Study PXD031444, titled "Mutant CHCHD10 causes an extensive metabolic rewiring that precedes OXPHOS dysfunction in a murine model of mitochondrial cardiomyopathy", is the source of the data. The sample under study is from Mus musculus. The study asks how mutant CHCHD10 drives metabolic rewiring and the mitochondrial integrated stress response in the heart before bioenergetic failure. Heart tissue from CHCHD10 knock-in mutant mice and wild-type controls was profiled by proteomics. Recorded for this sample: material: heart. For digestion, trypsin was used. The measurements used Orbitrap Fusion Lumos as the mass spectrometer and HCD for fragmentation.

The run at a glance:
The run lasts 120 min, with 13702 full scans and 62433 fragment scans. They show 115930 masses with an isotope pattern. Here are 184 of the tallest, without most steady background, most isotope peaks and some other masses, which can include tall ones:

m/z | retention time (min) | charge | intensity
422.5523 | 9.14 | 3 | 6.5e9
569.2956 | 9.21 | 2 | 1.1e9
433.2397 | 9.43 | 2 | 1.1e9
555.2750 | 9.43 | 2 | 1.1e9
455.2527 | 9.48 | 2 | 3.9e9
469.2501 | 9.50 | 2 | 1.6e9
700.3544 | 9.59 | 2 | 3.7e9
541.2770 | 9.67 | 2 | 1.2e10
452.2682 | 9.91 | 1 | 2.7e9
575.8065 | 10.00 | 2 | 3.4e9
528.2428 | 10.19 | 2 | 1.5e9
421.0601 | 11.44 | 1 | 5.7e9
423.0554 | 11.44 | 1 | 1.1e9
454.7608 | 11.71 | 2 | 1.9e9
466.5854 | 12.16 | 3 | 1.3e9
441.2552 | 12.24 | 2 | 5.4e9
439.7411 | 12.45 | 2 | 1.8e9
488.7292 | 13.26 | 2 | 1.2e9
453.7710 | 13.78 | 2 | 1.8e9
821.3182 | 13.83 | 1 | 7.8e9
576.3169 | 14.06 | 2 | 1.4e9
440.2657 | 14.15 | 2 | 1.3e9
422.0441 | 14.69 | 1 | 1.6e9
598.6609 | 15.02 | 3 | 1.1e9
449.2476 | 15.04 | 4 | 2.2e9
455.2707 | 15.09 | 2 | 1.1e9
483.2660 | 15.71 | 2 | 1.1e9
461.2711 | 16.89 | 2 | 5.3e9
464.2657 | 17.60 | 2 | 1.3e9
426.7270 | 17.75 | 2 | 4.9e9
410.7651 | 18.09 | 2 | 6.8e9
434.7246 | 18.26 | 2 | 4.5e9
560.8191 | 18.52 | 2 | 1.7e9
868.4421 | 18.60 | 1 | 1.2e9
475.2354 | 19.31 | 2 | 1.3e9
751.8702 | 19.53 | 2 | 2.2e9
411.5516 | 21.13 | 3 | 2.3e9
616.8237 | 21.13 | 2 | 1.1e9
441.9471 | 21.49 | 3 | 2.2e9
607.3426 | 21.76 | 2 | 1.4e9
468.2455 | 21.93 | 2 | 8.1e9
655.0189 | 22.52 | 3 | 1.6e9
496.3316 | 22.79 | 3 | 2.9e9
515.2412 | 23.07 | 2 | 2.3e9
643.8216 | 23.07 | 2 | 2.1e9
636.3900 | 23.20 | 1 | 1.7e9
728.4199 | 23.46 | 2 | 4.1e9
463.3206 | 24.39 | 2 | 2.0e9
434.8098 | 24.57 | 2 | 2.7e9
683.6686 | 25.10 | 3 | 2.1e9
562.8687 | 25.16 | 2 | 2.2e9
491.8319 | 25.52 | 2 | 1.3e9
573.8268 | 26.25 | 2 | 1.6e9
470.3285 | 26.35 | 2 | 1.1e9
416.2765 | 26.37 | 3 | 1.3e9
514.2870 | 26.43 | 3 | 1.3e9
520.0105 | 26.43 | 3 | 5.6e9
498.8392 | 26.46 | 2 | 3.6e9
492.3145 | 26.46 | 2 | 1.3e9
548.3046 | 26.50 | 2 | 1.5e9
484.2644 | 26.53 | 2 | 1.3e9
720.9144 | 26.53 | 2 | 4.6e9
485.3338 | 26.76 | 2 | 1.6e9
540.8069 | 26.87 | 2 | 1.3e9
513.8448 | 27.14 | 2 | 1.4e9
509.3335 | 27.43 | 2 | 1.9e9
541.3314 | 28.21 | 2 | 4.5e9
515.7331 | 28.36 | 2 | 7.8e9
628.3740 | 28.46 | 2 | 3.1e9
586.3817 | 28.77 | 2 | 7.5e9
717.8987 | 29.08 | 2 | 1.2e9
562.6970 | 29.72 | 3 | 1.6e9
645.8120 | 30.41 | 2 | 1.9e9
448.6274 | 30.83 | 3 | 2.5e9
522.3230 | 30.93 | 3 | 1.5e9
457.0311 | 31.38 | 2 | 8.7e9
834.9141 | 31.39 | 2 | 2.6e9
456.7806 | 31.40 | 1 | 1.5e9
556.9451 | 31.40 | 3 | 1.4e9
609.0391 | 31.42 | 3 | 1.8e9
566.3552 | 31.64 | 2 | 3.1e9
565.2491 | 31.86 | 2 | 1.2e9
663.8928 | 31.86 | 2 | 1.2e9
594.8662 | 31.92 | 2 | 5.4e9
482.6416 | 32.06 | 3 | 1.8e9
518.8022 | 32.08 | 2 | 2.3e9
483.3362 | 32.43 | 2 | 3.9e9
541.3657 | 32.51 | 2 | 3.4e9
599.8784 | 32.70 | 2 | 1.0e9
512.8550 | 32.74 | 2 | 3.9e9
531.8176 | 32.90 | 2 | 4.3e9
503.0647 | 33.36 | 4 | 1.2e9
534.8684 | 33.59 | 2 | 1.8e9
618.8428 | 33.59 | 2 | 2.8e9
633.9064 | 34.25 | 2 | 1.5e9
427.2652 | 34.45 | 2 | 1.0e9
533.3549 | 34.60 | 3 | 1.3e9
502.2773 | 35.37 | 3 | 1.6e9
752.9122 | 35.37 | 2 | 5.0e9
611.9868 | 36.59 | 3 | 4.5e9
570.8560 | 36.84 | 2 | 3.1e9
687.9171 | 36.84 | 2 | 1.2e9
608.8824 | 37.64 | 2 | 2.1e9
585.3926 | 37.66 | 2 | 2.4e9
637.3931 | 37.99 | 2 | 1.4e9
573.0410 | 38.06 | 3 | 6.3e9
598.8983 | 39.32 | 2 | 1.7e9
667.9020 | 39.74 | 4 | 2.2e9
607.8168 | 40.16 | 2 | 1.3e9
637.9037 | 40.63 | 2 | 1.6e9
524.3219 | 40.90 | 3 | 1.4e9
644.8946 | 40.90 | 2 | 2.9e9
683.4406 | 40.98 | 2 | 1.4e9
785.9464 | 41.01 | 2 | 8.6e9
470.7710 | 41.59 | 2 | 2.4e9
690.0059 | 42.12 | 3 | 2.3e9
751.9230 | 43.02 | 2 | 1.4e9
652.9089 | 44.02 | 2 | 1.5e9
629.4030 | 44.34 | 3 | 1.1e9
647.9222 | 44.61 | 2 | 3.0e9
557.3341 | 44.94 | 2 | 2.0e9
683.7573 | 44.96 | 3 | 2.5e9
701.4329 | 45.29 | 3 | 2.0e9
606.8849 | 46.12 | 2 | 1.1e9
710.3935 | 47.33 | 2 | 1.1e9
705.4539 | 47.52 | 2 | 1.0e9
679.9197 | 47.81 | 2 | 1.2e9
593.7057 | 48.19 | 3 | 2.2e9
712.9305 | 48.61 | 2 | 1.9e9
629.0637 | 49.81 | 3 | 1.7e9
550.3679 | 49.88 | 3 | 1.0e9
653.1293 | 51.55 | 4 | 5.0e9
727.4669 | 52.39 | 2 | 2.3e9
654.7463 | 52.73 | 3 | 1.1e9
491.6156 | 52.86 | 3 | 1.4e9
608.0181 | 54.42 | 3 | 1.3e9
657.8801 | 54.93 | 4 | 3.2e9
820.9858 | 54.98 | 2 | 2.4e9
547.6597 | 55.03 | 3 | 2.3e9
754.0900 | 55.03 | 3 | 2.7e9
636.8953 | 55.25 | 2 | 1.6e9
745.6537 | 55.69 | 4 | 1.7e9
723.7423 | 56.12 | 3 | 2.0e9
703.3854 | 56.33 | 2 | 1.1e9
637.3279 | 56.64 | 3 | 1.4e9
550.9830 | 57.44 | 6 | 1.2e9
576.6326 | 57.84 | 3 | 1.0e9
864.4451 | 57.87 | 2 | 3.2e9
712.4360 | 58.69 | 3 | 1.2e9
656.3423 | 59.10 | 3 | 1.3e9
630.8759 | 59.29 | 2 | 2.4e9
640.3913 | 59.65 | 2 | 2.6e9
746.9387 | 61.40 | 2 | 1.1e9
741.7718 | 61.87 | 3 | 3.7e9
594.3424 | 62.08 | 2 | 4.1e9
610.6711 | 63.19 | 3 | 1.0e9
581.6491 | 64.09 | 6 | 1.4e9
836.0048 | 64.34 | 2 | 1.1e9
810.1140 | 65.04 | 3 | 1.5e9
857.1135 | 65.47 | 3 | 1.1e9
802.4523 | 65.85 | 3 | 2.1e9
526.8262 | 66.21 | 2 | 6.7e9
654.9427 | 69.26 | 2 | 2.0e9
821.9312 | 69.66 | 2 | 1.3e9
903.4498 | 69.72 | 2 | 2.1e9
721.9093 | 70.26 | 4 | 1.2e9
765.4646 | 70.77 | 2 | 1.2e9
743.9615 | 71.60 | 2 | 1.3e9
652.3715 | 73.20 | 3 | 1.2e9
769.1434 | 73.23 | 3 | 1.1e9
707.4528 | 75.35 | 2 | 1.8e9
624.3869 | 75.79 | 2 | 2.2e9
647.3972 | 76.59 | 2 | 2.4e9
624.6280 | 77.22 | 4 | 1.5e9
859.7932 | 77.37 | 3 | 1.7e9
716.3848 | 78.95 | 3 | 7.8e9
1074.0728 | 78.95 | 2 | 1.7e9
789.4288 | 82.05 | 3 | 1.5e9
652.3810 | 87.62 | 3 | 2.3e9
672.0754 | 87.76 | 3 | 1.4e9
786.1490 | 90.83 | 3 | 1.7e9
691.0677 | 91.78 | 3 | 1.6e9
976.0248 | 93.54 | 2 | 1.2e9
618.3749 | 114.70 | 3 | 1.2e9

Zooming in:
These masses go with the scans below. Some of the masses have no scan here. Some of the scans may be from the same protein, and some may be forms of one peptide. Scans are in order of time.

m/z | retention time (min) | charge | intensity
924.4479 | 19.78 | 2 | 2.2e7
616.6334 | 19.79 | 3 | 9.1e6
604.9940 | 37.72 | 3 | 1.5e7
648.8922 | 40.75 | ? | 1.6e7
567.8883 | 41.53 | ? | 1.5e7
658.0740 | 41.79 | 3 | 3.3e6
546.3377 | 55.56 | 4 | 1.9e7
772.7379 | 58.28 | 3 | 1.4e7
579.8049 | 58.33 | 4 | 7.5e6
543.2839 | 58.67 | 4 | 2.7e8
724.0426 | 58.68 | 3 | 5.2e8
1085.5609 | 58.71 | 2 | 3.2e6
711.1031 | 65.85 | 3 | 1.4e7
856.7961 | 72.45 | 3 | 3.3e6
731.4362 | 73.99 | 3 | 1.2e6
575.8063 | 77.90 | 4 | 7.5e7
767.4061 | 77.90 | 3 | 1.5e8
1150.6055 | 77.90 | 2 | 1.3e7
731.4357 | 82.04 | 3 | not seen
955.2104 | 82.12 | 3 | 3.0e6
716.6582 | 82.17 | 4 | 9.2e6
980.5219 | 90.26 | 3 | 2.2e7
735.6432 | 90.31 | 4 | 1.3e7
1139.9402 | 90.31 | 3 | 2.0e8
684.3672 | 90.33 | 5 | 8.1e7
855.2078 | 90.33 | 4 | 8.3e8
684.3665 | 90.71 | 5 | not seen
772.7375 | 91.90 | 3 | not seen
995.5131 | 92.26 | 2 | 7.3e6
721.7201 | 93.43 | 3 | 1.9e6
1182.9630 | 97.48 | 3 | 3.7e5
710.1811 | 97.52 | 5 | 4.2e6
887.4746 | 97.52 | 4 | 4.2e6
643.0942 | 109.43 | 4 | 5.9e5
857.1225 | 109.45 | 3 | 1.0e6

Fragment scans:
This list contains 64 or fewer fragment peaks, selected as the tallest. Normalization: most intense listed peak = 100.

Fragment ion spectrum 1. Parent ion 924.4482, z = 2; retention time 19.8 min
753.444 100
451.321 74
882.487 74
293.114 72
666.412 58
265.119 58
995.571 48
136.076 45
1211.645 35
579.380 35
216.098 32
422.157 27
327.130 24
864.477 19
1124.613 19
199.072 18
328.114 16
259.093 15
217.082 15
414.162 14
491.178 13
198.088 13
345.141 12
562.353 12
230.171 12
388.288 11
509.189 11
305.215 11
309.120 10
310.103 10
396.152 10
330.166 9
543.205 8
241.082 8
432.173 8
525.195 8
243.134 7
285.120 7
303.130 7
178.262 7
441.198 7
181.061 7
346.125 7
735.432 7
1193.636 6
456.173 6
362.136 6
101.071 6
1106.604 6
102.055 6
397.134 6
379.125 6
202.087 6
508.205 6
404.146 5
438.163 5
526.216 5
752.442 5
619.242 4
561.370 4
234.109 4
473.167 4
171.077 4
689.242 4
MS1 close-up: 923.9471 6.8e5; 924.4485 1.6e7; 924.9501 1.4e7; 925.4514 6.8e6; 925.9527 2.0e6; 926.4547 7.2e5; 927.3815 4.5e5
Interpreted peaks:
101.071	imm Q
102.055	imm E
136.076	imm Y
198.088	int SQ-18
199.072	int ES-18
216.098	int SQ
217.082	int ES
241.082	int EE-18
243.134	int EL
259.093	int EE
265.119	a2
285.120	int SQS-18
293.114	b2
303.130	int SQS
305.215	whole tag
327.130	int ESQ-18
328.114	int EES-18
330.166	int SEL
345.141	int ESQ
346.125	int EES
404.146	b3-18
422.157	b3
432.173	int ESQS
451.321	y1
491.178	b4-18
509.189	b4
561.370	y2-18
562.353	y2-17
579.380	y2
619.242	b5-18
666.412	y3
735.432	y4-18
753.444	y4
864.477	y5-18
882.487	y5
995.571	y6
1106.604	y7-18
1124.613	y7
1193.636	y8-18
1211.645	y8
Leading candidate: YEESQSELESSQK[TMTpro]
Confidence: very high, 99%

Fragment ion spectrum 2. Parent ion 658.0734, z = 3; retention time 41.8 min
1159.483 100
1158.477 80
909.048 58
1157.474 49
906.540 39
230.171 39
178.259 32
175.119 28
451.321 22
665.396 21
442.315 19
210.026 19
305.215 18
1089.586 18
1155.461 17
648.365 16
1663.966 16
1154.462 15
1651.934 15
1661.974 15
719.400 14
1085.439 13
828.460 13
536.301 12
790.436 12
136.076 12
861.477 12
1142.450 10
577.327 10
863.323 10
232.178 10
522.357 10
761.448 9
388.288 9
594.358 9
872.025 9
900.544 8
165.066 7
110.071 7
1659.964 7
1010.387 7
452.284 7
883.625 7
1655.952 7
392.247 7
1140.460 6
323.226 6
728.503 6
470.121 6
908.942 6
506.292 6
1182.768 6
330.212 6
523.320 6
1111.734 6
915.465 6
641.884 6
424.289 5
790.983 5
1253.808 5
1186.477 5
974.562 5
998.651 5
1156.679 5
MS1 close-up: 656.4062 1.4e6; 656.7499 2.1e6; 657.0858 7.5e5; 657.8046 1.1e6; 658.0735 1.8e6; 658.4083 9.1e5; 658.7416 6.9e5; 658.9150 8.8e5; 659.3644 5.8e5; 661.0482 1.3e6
Interpreted peaks:
305.215	whole tag
392.247	b1
442.315	y2^2
451.321	y1
506.292	b2
577.327	b3
648.365	b4
719.400	b5
761.448	b10^2
790.436	b6
790.983	y10^2
861.477	b7
883.625	y2
974.562	b8
998.651	y3
1089.586	b9
1111.734	y4
1182.768	y5
1253.808	y6
Leading candidate: [TMTpro]-SNAAAAALDK[TMTpro]K[TMTpro]
Confidence: very high, 99%

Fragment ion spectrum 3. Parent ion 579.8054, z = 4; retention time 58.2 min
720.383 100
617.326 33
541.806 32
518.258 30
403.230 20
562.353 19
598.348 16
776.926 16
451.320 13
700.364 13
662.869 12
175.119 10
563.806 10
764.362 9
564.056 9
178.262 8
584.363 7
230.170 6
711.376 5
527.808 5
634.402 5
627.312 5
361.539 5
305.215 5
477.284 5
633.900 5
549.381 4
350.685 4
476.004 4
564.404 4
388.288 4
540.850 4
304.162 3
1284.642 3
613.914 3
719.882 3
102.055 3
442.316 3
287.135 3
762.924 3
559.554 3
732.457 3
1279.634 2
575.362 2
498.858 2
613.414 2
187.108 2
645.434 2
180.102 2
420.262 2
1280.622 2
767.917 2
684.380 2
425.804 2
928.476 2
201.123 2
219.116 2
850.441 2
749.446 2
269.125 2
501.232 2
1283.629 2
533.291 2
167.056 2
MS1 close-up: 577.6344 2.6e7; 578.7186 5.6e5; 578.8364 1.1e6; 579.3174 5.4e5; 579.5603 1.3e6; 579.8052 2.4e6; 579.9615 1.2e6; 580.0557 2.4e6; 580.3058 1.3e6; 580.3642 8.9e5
Interpreted peaks:
102.055	imm E
175.119	y1
287.135	y2-17
304.162	y2
305.215	whole tag
361.539	b6^3
403.230	y3
420.262	b4^2
477.284	b5^2
501.232	y4-17
518.258	y4
533.291	b6-17^2
541.806	b6^2
563.806	precursor-64^4
564.056	precursor-64^4+i
598.348	b7^2
617.326	y5
662.869	b8^2
700.364	y6-64
711.376	b9-18^2
720.383	b9^2
764.362	y6
767.917	b10-18^2
776.926	b10^2
850.441	b11^2
928.476	y8-64
Leading candidate: [TMTpro]-HRLQNEIEDLM[Oxidation]VDVER
Confidence: very high, 99%

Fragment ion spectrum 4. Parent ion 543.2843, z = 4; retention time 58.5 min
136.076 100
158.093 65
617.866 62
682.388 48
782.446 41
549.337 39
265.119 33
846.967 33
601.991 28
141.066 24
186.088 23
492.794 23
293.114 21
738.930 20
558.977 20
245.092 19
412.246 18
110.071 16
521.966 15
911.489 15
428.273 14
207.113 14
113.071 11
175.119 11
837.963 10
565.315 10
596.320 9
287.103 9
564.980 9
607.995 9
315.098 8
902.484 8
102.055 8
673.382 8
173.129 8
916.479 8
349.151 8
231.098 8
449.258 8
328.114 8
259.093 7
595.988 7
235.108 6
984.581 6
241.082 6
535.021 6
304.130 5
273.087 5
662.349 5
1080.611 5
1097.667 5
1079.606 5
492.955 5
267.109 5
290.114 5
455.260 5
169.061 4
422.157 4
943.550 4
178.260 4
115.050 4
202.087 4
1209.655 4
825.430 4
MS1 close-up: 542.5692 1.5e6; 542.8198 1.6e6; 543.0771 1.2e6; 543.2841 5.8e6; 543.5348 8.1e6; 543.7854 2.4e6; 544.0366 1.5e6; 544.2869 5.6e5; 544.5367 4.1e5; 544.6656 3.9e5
Interpreted peaks:
102.055	imm E
110.071	imm H
136.076	imm Y
158.093	a2
169.061	b2-17
175.119	y1
186.088	b2
207.113	int AY-28
231.098	int ET
235.108	int AY
241.082	int EE-18
259.093	int EE
265.119	int YE-28
267.109	int EH
293.114	int YE
349.151	b3
412.246	y7^3
422.157	int YEE
428.273	y4^2
455.260	y8^3
492.794	y5^2
492.955	y9^3
521.966	y10^3
549.337	y6^2
564.980	y11^3
565.315	y11^3+i
607.995	y12^3
617.866	y7^2
662.349	y13^3
673.382	y8-18^2
682.388	y8^2
738.930	y9^2
782.446	y10^2
837.963	y11-18^2
846.967	y11^2
902.484	y12-18^2
911.489	y12^2
984.581	y5
1097.667	y6
Leading candidate: NAYEESLEHLETFK[TMTpro]R
Confidence: very high, 99%

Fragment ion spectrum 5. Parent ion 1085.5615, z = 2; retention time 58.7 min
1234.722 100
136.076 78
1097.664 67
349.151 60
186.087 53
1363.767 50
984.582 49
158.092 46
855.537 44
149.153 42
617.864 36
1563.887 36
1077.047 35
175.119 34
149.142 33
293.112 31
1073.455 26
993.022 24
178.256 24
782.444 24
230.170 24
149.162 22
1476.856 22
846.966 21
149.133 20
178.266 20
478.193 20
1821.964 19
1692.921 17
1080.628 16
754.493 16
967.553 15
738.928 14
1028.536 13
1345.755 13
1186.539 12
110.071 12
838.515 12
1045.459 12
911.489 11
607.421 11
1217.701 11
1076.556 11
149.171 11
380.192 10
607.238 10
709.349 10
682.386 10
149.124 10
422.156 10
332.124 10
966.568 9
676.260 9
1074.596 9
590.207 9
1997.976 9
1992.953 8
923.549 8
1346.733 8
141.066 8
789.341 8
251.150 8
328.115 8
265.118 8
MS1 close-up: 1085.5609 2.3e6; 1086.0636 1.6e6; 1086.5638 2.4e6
The same neutral mass as scan 4, in a different charge state and at about the same time. The peaks in common include that scan's y5, y6, y7^2, y8^2, y9^2, y10^2, y11^2 and y12^2.
Interpreted peaks:
110.071	imm H
136.076	imm Y
158.092	a2
175.119	y1
186.087	b2
251.150	int HL
265.118	int YE-28
293.112	int YE
332.124	b3-17
349.151	b3
380.192	int LEH
422.156	int YEE
478.193	b4
590.207	b5-17
607.238	b5
607.421	y2
617.864	y7^2
676.260	b6-18
682.386	y8^2
738.928	y9^2
754.493	y3
782.444	y10^2
789.341	b7-18
838.515	y4-17
846.966	y11^2
855.537	y4
911.489	y12^2
966.568	y5-18
967.553	y5-17
984.582	y5
993.022	y13^2
1028.536	y14^2
1045.459	a9
1073.455	b9
1076.556	precursor-18^2
1077.047	precursor-17^2
1097.664	y6
1186.539	b10
1217.701	y7-17
1234.722	y7
1345.755	y8-18
1346.733	y8-17
1363.767	y8
1476.856	y9
1563.887	y10
1692.921	y11
1821.964	y12
Leading candidate: NAYEESLEHLETFK[TMTpro]R
Confidence: very high, 99%

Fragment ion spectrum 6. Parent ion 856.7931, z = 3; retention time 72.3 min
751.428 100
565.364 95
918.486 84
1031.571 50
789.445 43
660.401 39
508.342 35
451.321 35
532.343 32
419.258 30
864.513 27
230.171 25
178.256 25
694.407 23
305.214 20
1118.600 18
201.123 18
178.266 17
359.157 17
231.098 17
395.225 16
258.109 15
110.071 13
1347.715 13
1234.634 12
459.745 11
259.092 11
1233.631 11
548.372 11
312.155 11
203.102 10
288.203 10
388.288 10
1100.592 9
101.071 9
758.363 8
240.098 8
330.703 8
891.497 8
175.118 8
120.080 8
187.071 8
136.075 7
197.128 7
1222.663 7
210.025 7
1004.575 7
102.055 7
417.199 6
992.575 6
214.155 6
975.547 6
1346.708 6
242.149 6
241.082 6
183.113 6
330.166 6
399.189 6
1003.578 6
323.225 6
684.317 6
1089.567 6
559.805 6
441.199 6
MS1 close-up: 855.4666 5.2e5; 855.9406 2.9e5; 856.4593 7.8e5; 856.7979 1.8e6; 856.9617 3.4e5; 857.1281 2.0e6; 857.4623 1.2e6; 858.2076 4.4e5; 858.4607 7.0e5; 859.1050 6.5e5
Interpreted peaks:
101.071	imm Q
102.055	imm E
183.113	int IS-18
187.071	int GE
201.123	int IS
203.102	int TE-28
214.155	int LQ-28
231.098	int TE
240.098	int QE-18
241.082	int EE-18
242.149	int LQ
258.109	int QE
259.092	int EE
305.214	whole tag
312.155	int EIS-18
330.166	int EIS
359.157	int TEQ
417.199	int SDLT
419.258	b1
451.321	y1
508.342	y2
532.343	b2
565.364	y3
660.401	b3
694.407	y4
751.428	y5
789.445	b4
864.513	y6
918.486	b5
975.547	y7-17
992.575	y7
1003.578	a6
1004.575	a6+i
1031.571	b6
1100.592	b7-18
1118.600	b7
1222.663	y9
1233.631	b8
1234.634	b8+i
1346.708	b9
Leading candidate: [TMTpro]-NLQEEISDLTEQLGEGGK[TMTpro]
Confidence: very high, 99%

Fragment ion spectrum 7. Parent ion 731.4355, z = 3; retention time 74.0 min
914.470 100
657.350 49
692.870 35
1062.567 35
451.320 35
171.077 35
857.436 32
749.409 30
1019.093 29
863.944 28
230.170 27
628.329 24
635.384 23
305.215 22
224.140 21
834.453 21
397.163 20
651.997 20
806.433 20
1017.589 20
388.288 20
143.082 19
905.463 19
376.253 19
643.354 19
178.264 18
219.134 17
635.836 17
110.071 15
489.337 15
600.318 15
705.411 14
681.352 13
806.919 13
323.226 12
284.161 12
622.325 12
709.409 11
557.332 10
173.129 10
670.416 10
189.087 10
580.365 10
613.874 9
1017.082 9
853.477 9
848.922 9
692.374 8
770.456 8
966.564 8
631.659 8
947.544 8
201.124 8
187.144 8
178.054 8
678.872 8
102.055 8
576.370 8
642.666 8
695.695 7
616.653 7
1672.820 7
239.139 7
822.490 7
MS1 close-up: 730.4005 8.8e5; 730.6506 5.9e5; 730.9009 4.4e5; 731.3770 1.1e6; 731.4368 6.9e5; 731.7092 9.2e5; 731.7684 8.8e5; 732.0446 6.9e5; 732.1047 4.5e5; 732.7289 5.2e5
Interpreted peaks:
102.055	imm E
305.215	whole tag
451.320	y1
557.332	b4^2
613.874	b5^2
635.384	y2-18
670.416	b6^2
681.352	b3
770.456	b8^2
853.477	y4
966.564	y5
Leading candidate: [TMTpro]-NFDK[TMTpro]ILAEW[Oxidation]K[TMTpro]
Confidence: low, 40%

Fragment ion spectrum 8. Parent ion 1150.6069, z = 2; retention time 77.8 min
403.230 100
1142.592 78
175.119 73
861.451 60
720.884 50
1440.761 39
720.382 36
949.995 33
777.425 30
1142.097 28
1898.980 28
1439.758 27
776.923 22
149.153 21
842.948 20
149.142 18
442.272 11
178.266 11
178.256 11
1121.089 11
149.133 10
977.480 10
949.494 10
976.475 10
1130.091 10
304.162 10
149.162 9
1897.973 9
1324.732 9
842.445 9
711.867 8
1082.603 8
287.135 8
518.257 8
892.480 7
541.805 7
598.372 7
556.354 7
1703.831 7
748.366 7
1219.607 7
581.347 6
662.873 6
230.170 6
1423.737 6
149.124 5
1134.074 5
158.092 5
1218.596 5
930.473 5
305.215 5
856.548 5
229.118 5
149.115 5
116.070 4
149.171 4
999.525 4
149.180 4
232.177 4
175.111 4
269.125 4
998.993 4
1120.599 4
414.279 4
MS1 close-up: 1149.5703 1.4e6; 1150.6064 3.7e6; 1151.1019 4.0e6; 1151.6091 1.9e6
Relative to scan 3, this peptide measures about 15.99 Da lighter. Recurring here: that scan's b8^2, b9^2, b10^2, y1, y2, y3 and y4. Shifted by that mass, divided by the ion's charge: that scan's b11^2 to 842.445, y6 to 748.366.
Interpreted peaks:
158.092	y1-17
175.119	y1
229.118	int DL
287.135	y2-17
304.162	y2
305.215	whole tag
403.230	y3
414.279	a1
442.272	b1
518.257	y4
581.347	b2-17
598.372	b2
662.873	b8^2
711.867	b9-17^2
720.382	b9^2
720.884	b9^2+i
748.366	y6
776.923	b10^2
777.425	b10^2+i
842.445	b11^2
861.451	y7
949.494	b13^2
976.475	y8
977.480	y8+i
1082.603	b6
1142.097	precursor-17^2
1218.596	y10
1219.607	y10+i
1324.732	b8
1439.758	b9
1440.761	b9+i
1897.973	b13
Leading candidate: [TMTpro]-HRLQNEIEDLMVDVER
Confidence: very high, 99%

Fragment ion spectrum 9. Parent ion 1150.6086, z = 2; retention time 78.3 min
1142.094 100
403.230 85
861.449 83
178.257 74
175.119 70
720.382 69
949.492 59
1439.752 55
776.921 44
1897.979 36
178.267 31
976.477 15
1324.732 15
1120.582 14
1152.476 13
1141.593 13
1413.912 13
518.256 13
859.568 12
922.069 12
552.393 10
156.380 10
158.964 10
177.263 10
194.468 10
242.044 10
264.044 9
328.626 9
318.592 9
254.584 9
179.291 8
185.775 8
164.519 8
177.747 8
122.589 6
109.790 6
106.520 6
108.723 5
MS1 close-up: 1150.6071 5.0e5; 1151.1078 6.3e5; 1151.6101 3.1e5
Same precursor as scan 8. Shared peaks include that scan's b10^2, b13, b13^2, y1, y3, y4, y7 and y8.
Interpreted peaks:
175.119	y1
403.230	y3
518.256	y4
720.382	b9^2
776.921	b10^2
861.449	y7
949.492	b13^2
976.477	y8
1141.593	precursor-18^2
1142.094	precursor-17^2
1324.732	b8
1439.752	b9
1897.979	b13
Leading candidate: [TMTpro]-HRLQNEIEDLMVDVER
Confidence: high, 90%

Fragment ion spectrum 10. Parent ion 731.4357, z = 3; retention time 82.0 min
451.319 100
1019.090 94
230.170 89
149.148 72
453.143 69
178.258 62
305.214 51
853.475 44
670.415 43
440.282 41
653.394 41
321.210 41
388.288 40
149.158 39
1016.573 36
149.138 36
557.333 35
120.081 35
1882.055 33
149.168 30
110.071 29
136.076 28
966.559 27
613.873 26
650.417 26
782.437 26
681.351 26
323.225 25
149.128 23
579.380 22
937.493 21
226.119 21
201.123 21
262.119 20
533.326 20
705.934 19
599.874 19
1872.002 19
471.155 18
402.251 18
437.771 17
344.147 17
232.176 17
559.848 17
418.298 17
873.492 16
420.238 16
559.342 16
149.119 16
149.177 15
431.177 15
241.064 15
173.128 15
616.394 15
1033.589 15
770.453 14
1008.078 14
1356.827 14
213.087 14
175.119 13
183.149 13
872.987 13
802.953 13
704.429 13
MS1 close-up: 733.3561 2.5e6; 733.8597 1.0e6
Interpreted peaks:
120.081	imm F
305.214	whole tag
451.319	y1
557.333	b4^2
613.873	b5^2
653.394	y2
670.415	b6^2
681.351	b3
705.934	b7^2
770.453	b8^2
782.437	y3
853.475	y4
966.559	y5
Leading candidate: [TMTpro]-NFDK[TMTpro]ILAEW[Oxidation]K[TMTpro]
Confidence: high, 90%

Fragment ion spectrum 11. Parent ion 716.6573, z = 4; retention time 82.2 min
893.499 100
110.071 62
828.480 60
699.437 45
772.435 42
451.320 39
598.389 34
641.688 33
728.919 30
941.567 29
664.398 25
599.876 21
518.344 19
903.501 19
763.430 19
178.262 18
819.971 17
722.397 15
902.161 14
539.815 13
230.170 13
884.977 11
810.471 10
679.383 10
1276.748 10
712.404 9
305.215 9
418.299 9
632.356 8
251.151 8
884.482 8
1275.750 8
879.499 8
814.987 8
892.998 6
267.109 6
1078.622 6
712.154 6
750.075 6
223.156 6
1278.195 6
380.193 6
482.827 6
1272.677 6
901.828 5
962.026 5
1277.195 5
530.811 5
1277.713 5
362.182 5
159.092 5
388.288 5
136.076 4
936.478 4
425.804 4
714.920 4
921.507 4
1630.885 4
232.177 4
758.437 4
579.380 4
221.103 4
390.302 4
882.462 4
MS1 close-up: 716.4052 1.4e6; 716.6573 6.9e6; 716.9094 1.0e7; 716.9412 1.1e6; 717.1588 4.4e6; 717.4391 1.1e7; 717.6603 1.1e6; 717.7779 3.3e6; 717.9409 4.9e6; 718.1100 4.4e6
Interpreted peaks:
110.071	imm H
136.076	imm Y
223.156	int HL-28
251.151	int HL
267.109	int EH
305.215	whole tag
362.182	int LEH-18
380.193	int LEH
390.302	a1
418.299	b1
425.804	b2^2
451.320	y1
482.827	b3^2
518.344	b4^2
530.811	y6-18^2
539.815	y6^2
598.389	y2
599.876	b5^2
641.688	b11^3
664.398	b6^2
679.383	b12^3
699.437	y3
712.154	precursor-18^4
712.404	precursor-17^4
722.397	b13^3
728.919	b7^2
763.430	b8-18^2
772.435	b8^2
810.471	y4-18
819.971	b9-18^2
828.480	y4
893.499	b10^2
941.567	y5
962.026	b11^2
1078.622	y6
Leading candidate: [TMTpro]-LK[TMTpro]NAYEESLEHLETFK[TMTpro]
Confidence: very high, 99%

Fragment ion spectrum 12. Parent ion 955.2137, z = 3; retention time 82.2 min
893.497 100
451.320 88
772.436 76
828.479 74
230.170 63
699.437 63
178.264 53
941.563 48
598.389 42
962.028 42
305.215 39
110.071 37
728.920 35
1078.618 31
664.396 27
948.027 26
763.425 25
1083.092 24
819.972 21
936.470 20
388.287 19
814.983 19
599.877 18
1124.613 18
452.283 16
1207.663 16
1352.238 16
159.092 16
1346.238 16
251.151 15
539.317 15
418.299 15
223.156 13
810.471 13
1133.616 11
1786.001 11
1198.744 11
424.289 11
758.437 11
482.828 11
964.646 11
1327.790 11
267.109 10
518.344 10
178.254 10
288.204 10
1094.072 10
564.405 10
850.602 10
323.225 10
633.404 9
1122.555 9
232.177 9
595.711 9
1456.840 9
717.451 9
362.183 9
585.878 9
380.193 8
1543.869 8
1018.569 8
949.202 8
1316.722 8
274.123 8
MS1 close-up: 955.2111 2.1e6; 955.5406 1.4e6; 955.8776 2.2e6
Same neutral mass as scan 11, in a different charge state and at about the same time. Recurring here: that scan's b10^2, b11^2, y1, y2, y3, y4, y5 and y6.
Interpreted peaks:
110.071	imm H
223.156	int HL-28
251.151	int HL
267.109	int EH
305.215	whole tag
362.183	int LEH-18
380.193	int LEH
418.299	b1
451.320	y1
482.828	b3^2
518.344	b4^2
598.389	y2
599.877	b5^2
664.396	b6^2
699.437	y3
728.920	b7^2
763.425	b8-18^2
772.436	b8^2
810.471	y4-18
819.972	b9-18^2
828.479	y4
850.602	b2
893.497	b10^2
941.563	y5
949.202	precursor-18^3
962.028	b11^2
964.646	b3
1018.569	b12^2
1078.618	y6
1083.092	b13^2
1124.613	b14-18^2
1133.616	b14^2
1198.744	b5
1207.663	y7
1327.790	b6
1456.840	b7
1543.869	b8
1786.001	b10
Leading candidate: [TMTpro]-LK[TMTpro]NAYEESLEHLETFK[TMTpro]
Confidence: high, 90%

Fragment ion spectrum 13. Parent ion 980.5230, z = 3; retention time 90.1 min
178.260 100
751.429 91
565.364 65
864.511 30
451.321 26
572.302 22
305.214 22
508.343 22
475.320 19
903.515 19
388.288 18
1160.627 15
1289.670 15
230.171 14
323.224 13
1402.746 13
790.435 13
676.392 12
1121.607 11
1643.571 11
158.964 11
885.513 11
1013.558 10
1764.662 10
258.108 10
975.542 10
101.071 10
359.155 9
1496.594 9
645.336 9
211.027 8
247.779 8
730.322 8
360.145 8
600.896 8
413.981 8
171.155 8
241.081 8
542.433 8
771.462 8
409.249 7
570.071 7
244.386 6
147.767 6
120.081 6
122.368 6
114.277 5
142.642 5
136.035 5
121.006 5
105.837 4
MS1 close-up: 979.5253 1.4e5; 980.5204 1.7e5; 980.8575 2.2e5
Relative to scan 6, this peptide measures about 371.19 Da heavier. The peaks in common include scan 6's y1, y2, y3, y5 and y6. Moved by the same mass: that scan's b1 to 790.435 (b4 here), b2 to 903.515 (b5 here), b4 to 1160.627 (b7 here), b5 to 1289.670 (b8 here), b6 to 1402.746 (b9 here).
Interpreted peaks:
101.071	imm Q
258.108	int QE
305.214	whole tag
359.155	int TEQ
451.321	y1
508.343	y2
565.364	y3
572.302	b7-17^2
645.336	b8^2
676.392	b3
751.429	y5
790.435	b4
864.511	y6
885.513	b5-18
903.515	b5
975.542	y7-17
1013.558	b6-18
1121.607	y8
1160.627	b7
1289.670	b8
1402.746	b9
Leading candidate: ENK[TMTpro]NLQEEISDLTEQLGEGGK[TMTpro]
Confidence: very high, 99%

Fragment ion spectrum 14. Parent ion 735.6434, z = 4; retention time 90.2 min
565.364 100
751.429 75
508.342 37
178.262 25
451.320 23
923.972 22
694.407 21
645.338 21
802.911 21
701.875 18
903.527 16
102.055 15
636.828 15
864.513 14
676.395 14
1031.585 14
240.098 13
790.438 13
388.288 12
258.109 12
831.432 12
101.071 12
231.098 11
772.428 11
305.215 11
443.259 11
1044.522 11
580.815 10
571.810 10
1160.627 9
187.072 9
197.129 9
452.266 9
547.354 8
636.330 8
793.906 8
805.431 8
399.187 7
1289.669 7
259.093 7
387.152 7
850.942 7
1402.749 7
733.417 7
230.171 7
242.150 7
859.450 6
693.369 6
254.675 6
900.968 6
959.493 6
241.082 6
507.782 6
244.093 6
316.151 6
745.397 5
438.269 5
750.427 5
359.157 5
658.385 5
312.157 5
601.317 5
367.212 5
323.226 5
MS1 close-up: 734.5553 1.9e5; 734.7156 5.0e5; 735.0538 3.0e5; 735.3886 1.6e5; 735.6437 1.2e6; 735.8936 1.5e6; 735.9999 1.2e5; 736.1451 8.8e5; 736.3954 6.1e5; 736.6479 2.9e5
Same neutral mass as scan 13, in a different charge state and at about the same time. Shared peaks include scan 13's b8, b8^2, b9, y1, y2, y3, y5 and y6.
Interpreted peaks:
101.071	imm Q
102.055	a1
187.072	int GE
231.098	int TE
240.098	int QE-18
241.082	int EE-18
242.150	int LQ
244.093	b2
254.675	y2^2
258.109	int QE
259.093	int EE
305.215	whole tag
316.151	int ISD
359.157	int TEQ
367.212	y5-18^2
387.152	int QEE
443.259	b5-18^2
451.320	y1
452.266	b5^2
507.782	b6-17^2
508.342	y2
547.354	y3-18
565.364	y3
571.810	b7-18^2
580.815	b7^2
636.330	b8-18^2
636.828	b8-17^2
645.338	b8^2
658.385	b3-18
676.395	b3
693.369	b9-17^2
694.407	y4
701.875	b9^2
733.417	y5-18
745.397	b10^2
751.429	y5
772.428	b4-18
790.438	b4
793.906	b11-18^2
802.911	b11^2
850.942	b12-17^2
859.450	b12^2
864.513	y6
900.968	b13-18^2
903.527	b5
1031.585	b6
1160.627	b7
1289.669	b8
1402.749	b9
Leading candidate: ENK[TMTpro]NLQEEISDLTEQLGEGGK[TMTpro]
Confidence: very high, 99%

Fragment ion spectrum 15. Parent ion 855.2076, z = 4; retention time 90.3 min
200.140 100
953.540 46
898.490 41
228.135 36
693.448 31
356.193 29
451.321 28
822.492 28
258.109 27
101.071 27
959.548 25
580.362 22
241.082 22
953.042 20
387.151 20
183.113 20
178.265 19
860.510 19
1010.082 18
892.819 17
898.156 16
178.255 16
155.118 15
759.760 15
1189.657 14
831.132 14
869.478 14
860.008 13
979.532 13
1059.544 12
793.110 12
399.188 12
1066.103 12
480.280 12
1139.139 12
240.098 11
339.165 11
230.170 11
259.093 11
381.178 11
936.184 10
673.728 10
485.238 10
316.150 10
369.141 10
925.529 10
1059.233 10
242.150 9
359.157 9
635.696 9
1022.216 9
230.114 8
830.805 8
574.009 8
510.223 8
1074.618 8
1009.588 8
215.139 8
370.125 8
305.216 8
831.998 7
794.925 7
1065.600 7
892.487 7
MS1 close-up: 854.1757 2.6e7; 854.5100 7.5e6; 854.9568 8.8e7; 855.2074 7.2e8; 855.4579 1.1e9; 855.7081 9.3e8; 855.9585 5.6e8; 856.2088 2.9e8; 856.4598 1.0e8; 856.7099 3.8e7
Interpreted peaks:
101.071	imm Q
200.140	a2
228.135	b2
305.216	whole tag
316.150	int ISD
339.165	b3-17
356.193	b3
359.157	int TEQ
369.141	int QEE-18
387.151	int QEE
451.321	y1
480.280	y5^2
485.238	b4
580.362	y2
635.696	y12^3
693.448	y3
822.492	y4
860.008	y10^2
860.510	y10^2+i
953.042	y12^2
953.540	y12^2+i
959.548	y5
1009.588	y13^2
1010.082	y13^2+i
Leading candidate: NLQEEISDLTEQLGEGGK[TMTpro]NVHELEK[TMTpro]
Confidence: high, 90%

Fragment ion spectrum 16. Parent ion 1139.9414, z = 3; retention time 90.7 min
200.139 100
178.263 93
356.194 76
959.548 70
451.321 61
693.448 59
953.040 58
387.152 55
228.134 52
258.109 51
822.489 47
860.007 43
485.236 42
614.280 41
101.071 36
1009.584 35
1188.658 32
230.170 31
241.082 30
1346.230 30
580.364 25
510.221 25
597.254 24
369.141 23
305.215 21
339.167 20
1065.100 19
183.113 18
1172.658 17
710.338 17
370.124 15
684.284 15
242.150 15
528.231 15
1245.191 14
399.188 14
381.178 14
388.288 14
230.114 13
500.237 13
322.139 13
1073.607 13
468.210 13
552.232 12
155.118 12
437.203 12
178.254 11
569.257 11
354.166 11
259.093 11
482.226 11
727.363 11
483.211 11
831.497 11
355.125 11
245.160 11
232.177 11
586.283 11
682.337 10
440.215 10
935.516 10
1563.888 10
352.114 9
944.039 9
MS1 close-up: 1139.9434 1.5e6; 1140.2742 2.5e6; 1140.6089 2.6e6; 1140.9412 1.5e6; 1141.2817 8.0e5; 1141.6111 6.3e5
The same neutral mass as scan 15, at another charge and at about the same time. Shared peaks include that scan's y1, y2, y3, y4, y5, y10^2, y12^2 and y13^2.
Interpreted peaks:
101.071	imm Q
200.139	a2
228.134	b2
230.114	int QE-28
241.082	int EE-18
242.150	int LQ
258.109	int QE
259.093	int EE
305.215	whole tag
339.167	b3-17
356.194	b3
369.141	int QEE-18
387.152	int QEE
451.321	y1
468.210	b4-17
485.236	b4
500.237	int LQEE
580.364	y2
586.283	a5
597.254	b5-17
614.280	b5
693.448	y3
710.338	b6-17
727.363	b6
822.489	y4
831.497	y9^2
860.007	y10^2
944.039	y12-18^2
953.040	y12^2
959.548	y5
1009.584	y13^2
1065.100	y14-17^2
1073.607	y14^2
1172.658	y7
1188.658	y16^2
1245.191	y17^2
1346.230	y19^2
Leading candidate: NLQEEISDLTEQLGEGGK[TMTpro]NVHELEK[TMTpro]
Confidence: very high, 99%

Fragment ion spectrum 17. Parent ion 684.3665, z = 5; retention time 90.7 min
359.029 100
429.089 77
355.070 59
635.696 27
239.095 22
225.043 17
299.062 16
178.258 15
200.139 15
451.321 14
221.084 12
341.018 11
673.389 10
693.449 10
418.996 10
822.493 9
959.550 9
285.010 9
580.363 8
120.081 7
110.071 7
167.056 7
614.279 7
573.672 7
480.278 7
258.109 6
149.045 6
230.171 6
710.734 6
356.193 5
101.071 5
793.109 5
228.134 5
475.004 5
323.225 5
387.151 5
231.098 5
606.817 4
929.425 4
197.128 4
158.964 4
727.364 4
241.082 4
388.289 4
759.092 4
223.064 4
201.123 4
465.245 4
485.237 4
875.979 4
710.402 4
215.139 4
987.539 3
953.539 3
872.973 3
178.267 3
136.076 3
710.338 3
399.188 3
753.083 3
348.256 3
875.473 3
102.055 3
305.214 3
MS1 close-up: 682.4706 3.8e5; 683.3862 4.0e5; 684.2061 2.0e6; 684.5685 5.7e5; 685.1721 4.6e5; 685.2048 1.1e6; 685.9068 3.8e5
The same neutral mass as scan 15, in a different charge state and at about the same time. The peaks in common include scan 15's b4, y1, y2, y3, y4, y5, y5^2 and y12^3.
Interpreted peaks:
101.071	imm Q
102.055	imm E
110.071	imm H
200.139	a2
228.134	b2
305.214	whole tag
356.193	b3
387.151	int QEE
451.321	y1
480.278	y5^2
485.237	b4
573.672	y10^3
580.363	y2
614.279	b5
635.696	y12^3
673.389	y13^3
693.449	y3
710.338	b6-17
727.364	b6
759.092	y15^3
822.493	y4
929.425	b8
959.550	y5
Leading candidate: NLQEEISDLTEQLGEGGK[TMTpro]NVHELEK[TMTpro]
Confidence: very high, 99%

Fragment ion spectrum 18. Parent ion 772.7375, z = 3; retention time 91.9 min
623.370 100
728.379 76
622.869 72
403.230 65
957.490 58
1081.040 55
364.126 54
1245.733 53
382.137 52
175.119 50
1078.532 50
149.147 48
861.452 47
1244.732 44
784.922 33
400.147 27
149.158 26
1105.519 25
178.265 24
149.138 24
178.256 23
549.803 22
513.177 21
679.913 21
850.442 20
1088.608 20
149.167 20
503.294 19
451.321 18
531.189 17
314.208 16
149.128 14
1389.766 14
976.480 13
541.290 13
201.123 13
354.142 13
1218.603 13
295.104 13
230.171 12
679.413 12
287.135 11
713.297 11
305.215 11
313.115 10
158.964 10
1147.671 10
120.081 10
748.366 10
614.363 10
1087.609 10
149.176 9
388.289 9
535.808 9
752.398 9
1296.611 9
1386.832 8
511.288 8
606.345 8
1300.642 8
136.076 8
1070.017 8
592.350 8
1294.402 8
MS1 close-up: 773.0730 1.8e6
The same neutral mass as scan 3, at another charge, but 34 min later. A modification may sit on another residue here, which would move the fragments between the two sites. Recurring here: scan 3's b11^2, y1 and y3.
Interpreted peaks:
175.119	y1
287.135	y2-17
305.215	whole tag
403.230	y3
541.290	b6-17^2
549.803	b6^2
606.345	b7^2
728.379	b9^2
748.366	y6
784.922	b10^2
850.442	b11^2
861.452	y7
957.490	b13^2
976.480	y8
1105.519	y9
1218.603	y10
Leading candidate: [TMTpro]-H[Oxidation]RLQNEIEDLMVDVER
Confidence: moderate, 70%

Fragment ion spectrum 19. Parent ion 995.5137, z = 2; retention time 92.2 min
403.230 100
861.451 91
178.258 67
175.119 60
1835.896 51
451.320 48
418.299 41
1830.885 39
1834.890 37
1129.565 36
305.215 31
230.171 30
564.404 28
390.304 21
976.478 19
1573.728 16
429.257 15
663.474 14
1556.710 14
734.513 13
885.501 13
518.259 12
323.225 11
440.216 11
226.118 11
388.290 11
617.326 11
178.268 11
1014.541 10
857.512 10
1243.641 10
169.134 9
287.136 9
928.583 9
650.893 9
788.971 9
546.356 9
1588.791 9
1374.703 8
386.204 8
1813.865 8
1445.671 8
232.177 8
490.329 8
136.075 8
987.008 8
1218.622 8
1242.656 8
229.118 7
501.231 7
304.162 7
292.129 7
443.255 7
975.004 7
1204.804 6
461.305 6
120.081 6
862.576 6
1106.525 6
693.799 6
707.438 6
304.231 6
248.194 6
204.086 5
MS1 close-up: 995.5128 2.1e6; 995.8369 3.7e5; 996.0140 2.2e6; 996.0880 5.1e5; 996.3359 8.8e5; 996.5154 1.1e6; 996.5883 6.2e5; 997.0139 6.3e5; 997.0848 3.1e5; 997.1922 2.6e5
Relative to scan 8, this peptide measures about 310.19 Da lighter. Shared peaks include that scan's y1, y2, y3, y4, y7 and y8. Moved by the same mass: that scan's b8 to 1014.541 (b6 here), b9 to 1129.565 (b7 here).
Interpreted peaks:
175.119	y1
229.118	int DL
287.136	y2-17
304.162	y2
305.215	whole tag
386.204	y3-17
390.304	a1
403.230	y3
418.299	b1
501.231	y4-17
518.259	y4
546.356	b2
617.326	y5
857.512	a5
861.451	y7
885.501	b5
976.478	y8
1014.541	b6
1129.565	b7
1242.656	b8
Leading candidate: [TMTpro]-LQN[Ammonia-loss]EIEDLMVDVER
Confidence: moderate, 70%

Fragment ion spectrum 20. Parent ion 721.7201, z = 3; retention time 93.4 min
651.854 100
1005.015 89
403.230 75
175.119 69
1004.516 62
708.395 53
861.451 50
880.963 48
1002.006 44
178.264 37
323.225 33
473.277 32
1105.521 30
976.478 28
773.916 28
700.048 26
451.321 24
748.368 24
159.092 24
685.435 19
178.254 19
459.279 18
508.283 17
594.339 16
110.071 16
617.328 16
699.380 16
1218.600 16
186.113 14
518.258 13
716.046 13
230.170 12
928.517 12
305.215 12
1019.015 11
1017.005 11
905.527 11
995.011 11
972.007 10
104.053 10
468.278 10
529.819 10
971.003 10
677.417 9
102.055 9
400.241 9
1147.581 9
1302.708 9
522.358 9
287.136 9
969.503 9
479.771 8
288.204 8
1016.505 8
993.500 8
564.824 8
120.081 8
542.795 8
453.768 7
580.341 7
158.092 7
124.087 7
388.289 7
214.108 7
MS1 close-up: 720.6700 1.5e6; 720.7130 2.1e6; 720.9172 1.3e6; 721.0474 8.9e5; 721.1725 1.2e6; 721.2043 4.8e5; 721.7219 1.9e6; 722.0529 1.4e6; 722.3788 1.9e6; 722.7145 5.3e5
Against scan 8, the neutral mass is about 137.06 Da lighter. Recurring here: scan 8's y1, y3, y4, y6, y7, y8 and y10. Shifted by that mass, divided by the ion's charge: scan 8's b8^2 to 594.339 (b7^2 here), b9 to 1302.708 (b8 here), b9^2 to 651.854 (b8^2 here), b10^2 to 708.395 (b9^2 here), b11^2 to 773.916 (b10^2 here).
Interpreted peaks:
102.055	imm E
104.053	imm M
158.092	y1-17
175.119	y1
287.136	y2-17
305.215	whole tag
400.241	b4-17^2
403.230	y3
473.277	b5^2
518.258	y4
529.819	b6^2
594.339	b7^2
617.328	y5
651.854	b8^2
685.435	b3-17
708.395	b9^2
716.046	precursor-17^3
748.368	y6
773.916	b10^2
861.451	y7
880.963	b12^2
928.517	b5-17
976.478	y8
995.011	b14^2
1105.521	y9
1218.600	y10
1302.708	b8
Leading candidate: [TMTpro]-RLQNEIEDLMVDVER
Confidence: very high, 99%

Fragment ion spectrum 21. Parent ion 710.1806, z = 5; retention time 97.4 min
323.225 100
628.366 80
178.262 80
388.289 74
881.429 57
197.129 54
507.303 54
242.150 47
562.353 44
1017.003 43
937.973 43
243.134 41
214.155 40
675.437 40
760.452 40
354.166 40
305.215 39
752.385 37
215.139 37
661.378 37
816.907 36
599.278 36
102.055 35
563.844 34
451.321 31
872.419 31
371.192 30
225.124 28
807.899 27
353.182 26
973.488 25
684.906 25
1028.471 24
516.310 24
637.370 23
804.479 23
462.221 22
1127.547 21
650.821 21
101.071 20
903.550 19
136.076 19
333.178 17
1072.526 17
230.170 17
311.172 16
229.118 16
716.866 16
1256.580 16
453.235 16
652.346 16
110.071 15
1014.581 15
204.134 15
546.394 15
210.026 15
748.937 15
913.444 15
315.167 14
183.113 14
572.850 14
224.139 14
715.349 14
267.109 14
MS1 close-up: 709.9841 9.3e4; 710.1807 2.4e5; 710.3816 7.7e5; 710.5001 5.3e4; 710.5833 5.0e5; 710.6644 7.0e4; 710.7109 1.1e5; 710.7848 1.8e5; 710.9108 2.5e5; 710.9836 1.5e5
Interpreted peaks:
101.071	a1
102.055	imm E
110.071	imm H
214.155	a2
215.139	int LE-28
224.139	b2-18
225.124	b2-17
229.118	int EV
242.150	b2
243.134	int LE
267.109	int EH
305.215	whole tag
353.182	b3-18
354.166	b3-17
371.192	b3
451.321	y1
453.235	b4-17
507.303	b6-18^2
516.310	b6^2
546.394	int K[TMTpro]L
562.353	int EK[TMTpro]
563.844	b7-18^2
572.850	b7^2
628.366	b8-18^2
637.370	b8^2
652.346	y9^2
675.437	int EK[TMTpro]L
684.906	b9-18^2
716.866	y10^2
748.937	b10-18^2
752.385	y11^2
804.479	int EK[TMTpro]LE
807.899	y12-18^2
816.907	y12^2
872.419	y13-18^2
881.429	y13^2
937.973	y14^2
973.488	y15^2
1014.581	b6-17
1017.003	y16^2
1072.526	y17-17^2
Leading candidate: QLEVEK[TMTpro]LELQSALEEAEASLEHEEGK[TMTpro]
Confidence: very high, 99%

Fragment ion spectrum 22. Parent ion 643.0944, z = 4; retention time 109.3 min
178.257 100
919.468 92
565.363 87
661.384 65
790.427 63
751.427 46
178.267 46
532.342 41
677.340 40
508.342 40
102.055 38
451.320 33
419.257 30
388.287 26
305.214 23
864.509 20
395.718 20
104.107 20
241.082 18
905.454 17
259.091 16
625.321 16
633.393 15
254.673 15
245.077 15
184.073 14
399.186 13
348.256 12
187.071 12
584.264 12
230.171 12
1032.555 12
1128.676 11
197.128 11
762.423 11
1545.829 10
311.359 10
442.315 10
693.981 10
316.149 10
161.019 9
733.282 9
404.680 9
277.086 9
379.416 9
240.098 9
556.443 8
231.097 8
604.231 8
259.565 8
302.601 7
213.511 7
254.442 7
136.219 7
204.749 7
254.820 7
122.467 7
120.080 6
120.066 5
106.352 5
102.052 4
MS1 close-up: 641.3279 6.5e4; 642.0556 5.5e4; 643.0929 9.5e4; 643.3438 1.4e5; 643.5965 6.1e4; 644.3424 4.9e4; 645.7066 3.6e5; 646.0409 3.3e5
Against scan 6, the neutral mass is about 0.99 Da heavier. Shared peaks include scan 6's b1, b2, y1, y2, y3, y5 and y6. Shifted by that mass: scan 6's b3 to 661.384, b4 to 790.427, b5 to 919.468, b6 to 1032.555.
Interpreted peaks:
102.055	imm E
187.071	int GE
231.097	int TE
241.082	int Q[Deamidated]E-18
254.673	y2^2
259.091	int Q[Deamidated]E
305.214	whole tag
316.149	int ISD
419.257	b1
451.320	y1
508.342	y2
532.342	b2
565.363	y3
633.393	a3
661.384	b3
751.427	y5
790.427	b4
864.509	y6
919.468	b5
1032.555	b6
Leading candidate: [TMTpro]-NLQ[Deamidated]EEISDLTEQLGEGGK[TMTpro]
Confidence: very high, 99%

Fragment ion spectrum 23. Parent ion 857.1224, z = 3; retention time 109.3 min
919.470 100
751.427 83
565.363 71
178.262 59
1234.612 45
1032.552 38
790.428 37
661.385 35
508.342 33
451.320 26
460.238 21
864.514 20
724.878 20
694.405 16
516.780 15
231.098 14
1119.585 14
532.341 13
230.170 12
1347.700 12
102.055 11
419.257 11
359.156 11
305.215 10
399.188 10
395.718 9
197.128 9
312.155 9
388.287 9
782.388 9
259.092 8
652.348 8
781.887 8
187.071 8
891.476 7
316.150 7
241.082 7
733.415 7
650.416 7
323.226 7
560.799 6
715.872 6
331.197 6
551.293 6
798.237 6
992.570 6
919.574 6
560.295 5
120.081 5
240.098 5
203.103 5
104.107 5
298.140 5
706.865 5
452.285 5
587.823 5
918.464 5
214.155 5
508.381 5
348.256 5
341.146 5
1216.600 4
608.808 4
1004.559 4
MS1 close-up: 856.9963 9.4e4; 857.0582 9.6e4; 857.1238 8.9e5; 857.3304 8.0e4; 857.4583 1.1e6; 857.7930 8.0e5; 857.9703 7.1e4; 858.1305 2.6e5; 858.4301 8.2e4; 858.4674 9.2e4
Same neutral mass as scan 22, at another charge and at about the same time. Shared peaks include scan 22's b4, b5, b6, y1, y2, y3, y5 and y6.
Interpreted peaks:
102.055	imm E
187.071	int GE
203.103	int TE-28
231.098	int TE
241.082	int Q[Deamidated]E-18
259.092	int Q[Deamidated]E
298.140	int ISD-18
305.215	whole tag
316.150	int ISD
341.146	int TEQ-18
359.156	int TEQ
419.257	b1
451.320	y1
508.342	y2
532.341	b2
565.363	y3
661.385	b3
694.405	y4
733.415	y5-18
751.427	y5
790.428	b4
864.514	y6
891.476	a5
919.470	b5
992.570	y7
1004.559	a6
1032.552	b6
1119.585	b7
1216.600	b8-18
1234.612	b8
1347.700	b9
Leading candidate: [TMTpro]-NLQ[Deamidated]EEISDLTEQLGEGGK[TMTpro]
Confidence: very high, 99%

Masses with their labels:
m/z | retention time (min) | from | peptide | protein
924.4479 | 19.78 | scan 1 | YEESQSELESSQK[TMTpro] | Myh6 (or a close relative)
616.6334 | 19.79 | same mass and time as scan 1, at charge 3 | YEESQSELESSQK[TMTpro] | Myh6 (or a close relative)
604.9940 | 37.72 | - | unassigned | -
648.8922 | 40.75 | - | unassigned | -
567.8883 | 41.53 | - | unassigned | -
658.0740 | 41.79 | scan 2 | [TMTpro]-SNAAAAALDK[TMTpro]K[TMTpro] | Myh6 (or a close relative)
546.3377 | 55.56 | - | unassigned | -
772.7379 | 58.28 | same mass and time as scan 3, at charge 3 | [TMTpro]-HRLQNEIEDLM[Oxidation]VDVER | Myh6 (or a close relative)
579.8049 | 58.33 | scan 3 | [TMTpro]-HRLQNEIEDLM[Oxidation]VDVER | Myh6 (or a close relative)
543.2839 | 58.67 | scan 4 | NAYEESLEHLETFK[TMTpro]R | Myh6 (or a close relative)
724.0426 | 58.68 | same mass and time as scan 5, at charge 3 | NAYEESLEHLETFK[TMTpro]R | Myh6 (or a close relative)
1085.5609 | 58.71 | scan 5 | NAYEESLEHLETFK[TMTpro]R | Myh6 (or a close relative)
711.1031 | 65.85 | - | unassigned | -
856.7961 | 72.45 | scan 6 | [TMTpro]-NLQEEISDLTEQLGEGGK[TMTpro] | Myh6
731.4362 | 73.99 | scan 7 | [TMTpro]-NFDK[TMTpro]ILAEW[Oxidation]K[TMTpro] (only a guess) | Myh6 (or a close relative), if the peptide is right
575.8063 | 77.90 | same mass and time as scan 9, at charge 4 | [TMTpro]-HRLQNEIEDLMVDVER | Myh6 (or a close relative)
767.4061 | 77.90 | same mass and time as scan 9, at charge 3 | [TMTpro]-HRLQNEIEDLMVDVER | Myh6 (or a close relative)
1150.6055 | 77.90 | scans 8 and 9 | [TMTpro]-HRLQNEIEDLMVDVER | Myh6 (or a close relative)
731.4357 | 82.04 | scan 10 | [TMTpro]-NFDK[TMTpro]ILAEW[Oxidation]K[TMTpro] | Myh6 (or a close relative)
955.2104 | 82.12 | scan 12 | [TMTpro]-LK[TMTpro]NAYEESLEHLETFK[TMTpro] | Myh6 (or a close relative)
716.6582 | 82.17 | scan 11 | [TMTpro]-LK[TMTpro]NAYEESLEHLETFK[TMTpro] | Myh6 (or a close relative)
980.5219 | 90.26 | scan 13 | ENK[TMTpro]NLQEEISDLTEQLGEGGK[TMTpro] | Myh6
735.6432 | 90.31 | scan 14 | ENK[TMTpro]NLQEEISDLTEQLGEGGK[TMTpro] | Myh6
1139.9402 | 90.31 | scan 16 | NLQEEISDLTEQLGEGGK[TMTpro]NVHELEK[TMTpro] | Myh6
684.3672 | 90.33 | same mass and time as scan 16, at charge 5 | NLQEEISDLTEQLGEGGK[TMTpro]NVHELEK[TMTpro] | Myh6
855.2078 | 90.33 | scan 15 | NLQEEISDLTEQLGEGGK[TMTpro]NVHELEK[TMTpro] | Myh6
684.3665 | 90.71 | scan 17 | NLQEEISDLTEQLGEGGK[TMTpro]NVHELEK[TMTpro] | Myh6
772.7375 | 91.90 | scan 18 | [TMTpro]-H[Oxidation]RLQNEIEDLMVDVER (uncertain) | Myh6 (or a close relative), if the peptide is right
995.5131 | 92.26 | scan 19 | [TMTpro]-LQN[Ammonia-loss]EIEDLMVDVER (uncertain) | Myh6 (or a close relative), if the peptide is right
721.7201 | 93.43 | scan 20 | [TMTpro]-RLQNEIEDLMVDVER | Myh6 (or a close relative)
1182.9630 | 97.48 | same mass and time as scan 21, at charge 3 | QLEVEK[TMTpro]LELQSALEEAEASLEHEEGK[TMTpro] | Myh6
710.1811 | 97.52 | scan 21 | QLEVEK[TMTpro]LELQSALEEAEASLEHEEGK[TMTpro] | Myh6
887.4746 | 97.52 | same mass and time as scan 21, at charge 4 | QLEVEK[TMTpro]LELQSALEEAEASLEHEEGK[TMTpro] | Myh6
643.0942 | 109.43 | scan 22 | [TMTpro]-NLQ[Deamidated]EEISDLTEQLGEGGK[TMTpro] | Myh6
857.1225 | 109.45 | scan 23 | [TMTpro]-NLQ[Deamidated]EEISDLTEQLGEGGK[TMTpro] | Myh6

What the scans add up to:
- Scans 1, 2, 3, 4, 5, 6, 8, 9, 10, 11, 12, 13, 14, 15, 16, 17, 20, 21, 22 and 23: 11 peptides of Myosin-6 (Myh6, Q02566). These scans cover residues 1421-1447, 1450-1459, 1462-1474, 1486-1530 and 1534-1559 of its 1938 residues. 7 of the peptides could also come from a close relative. Scans 7, 18 and 19 may belong here too.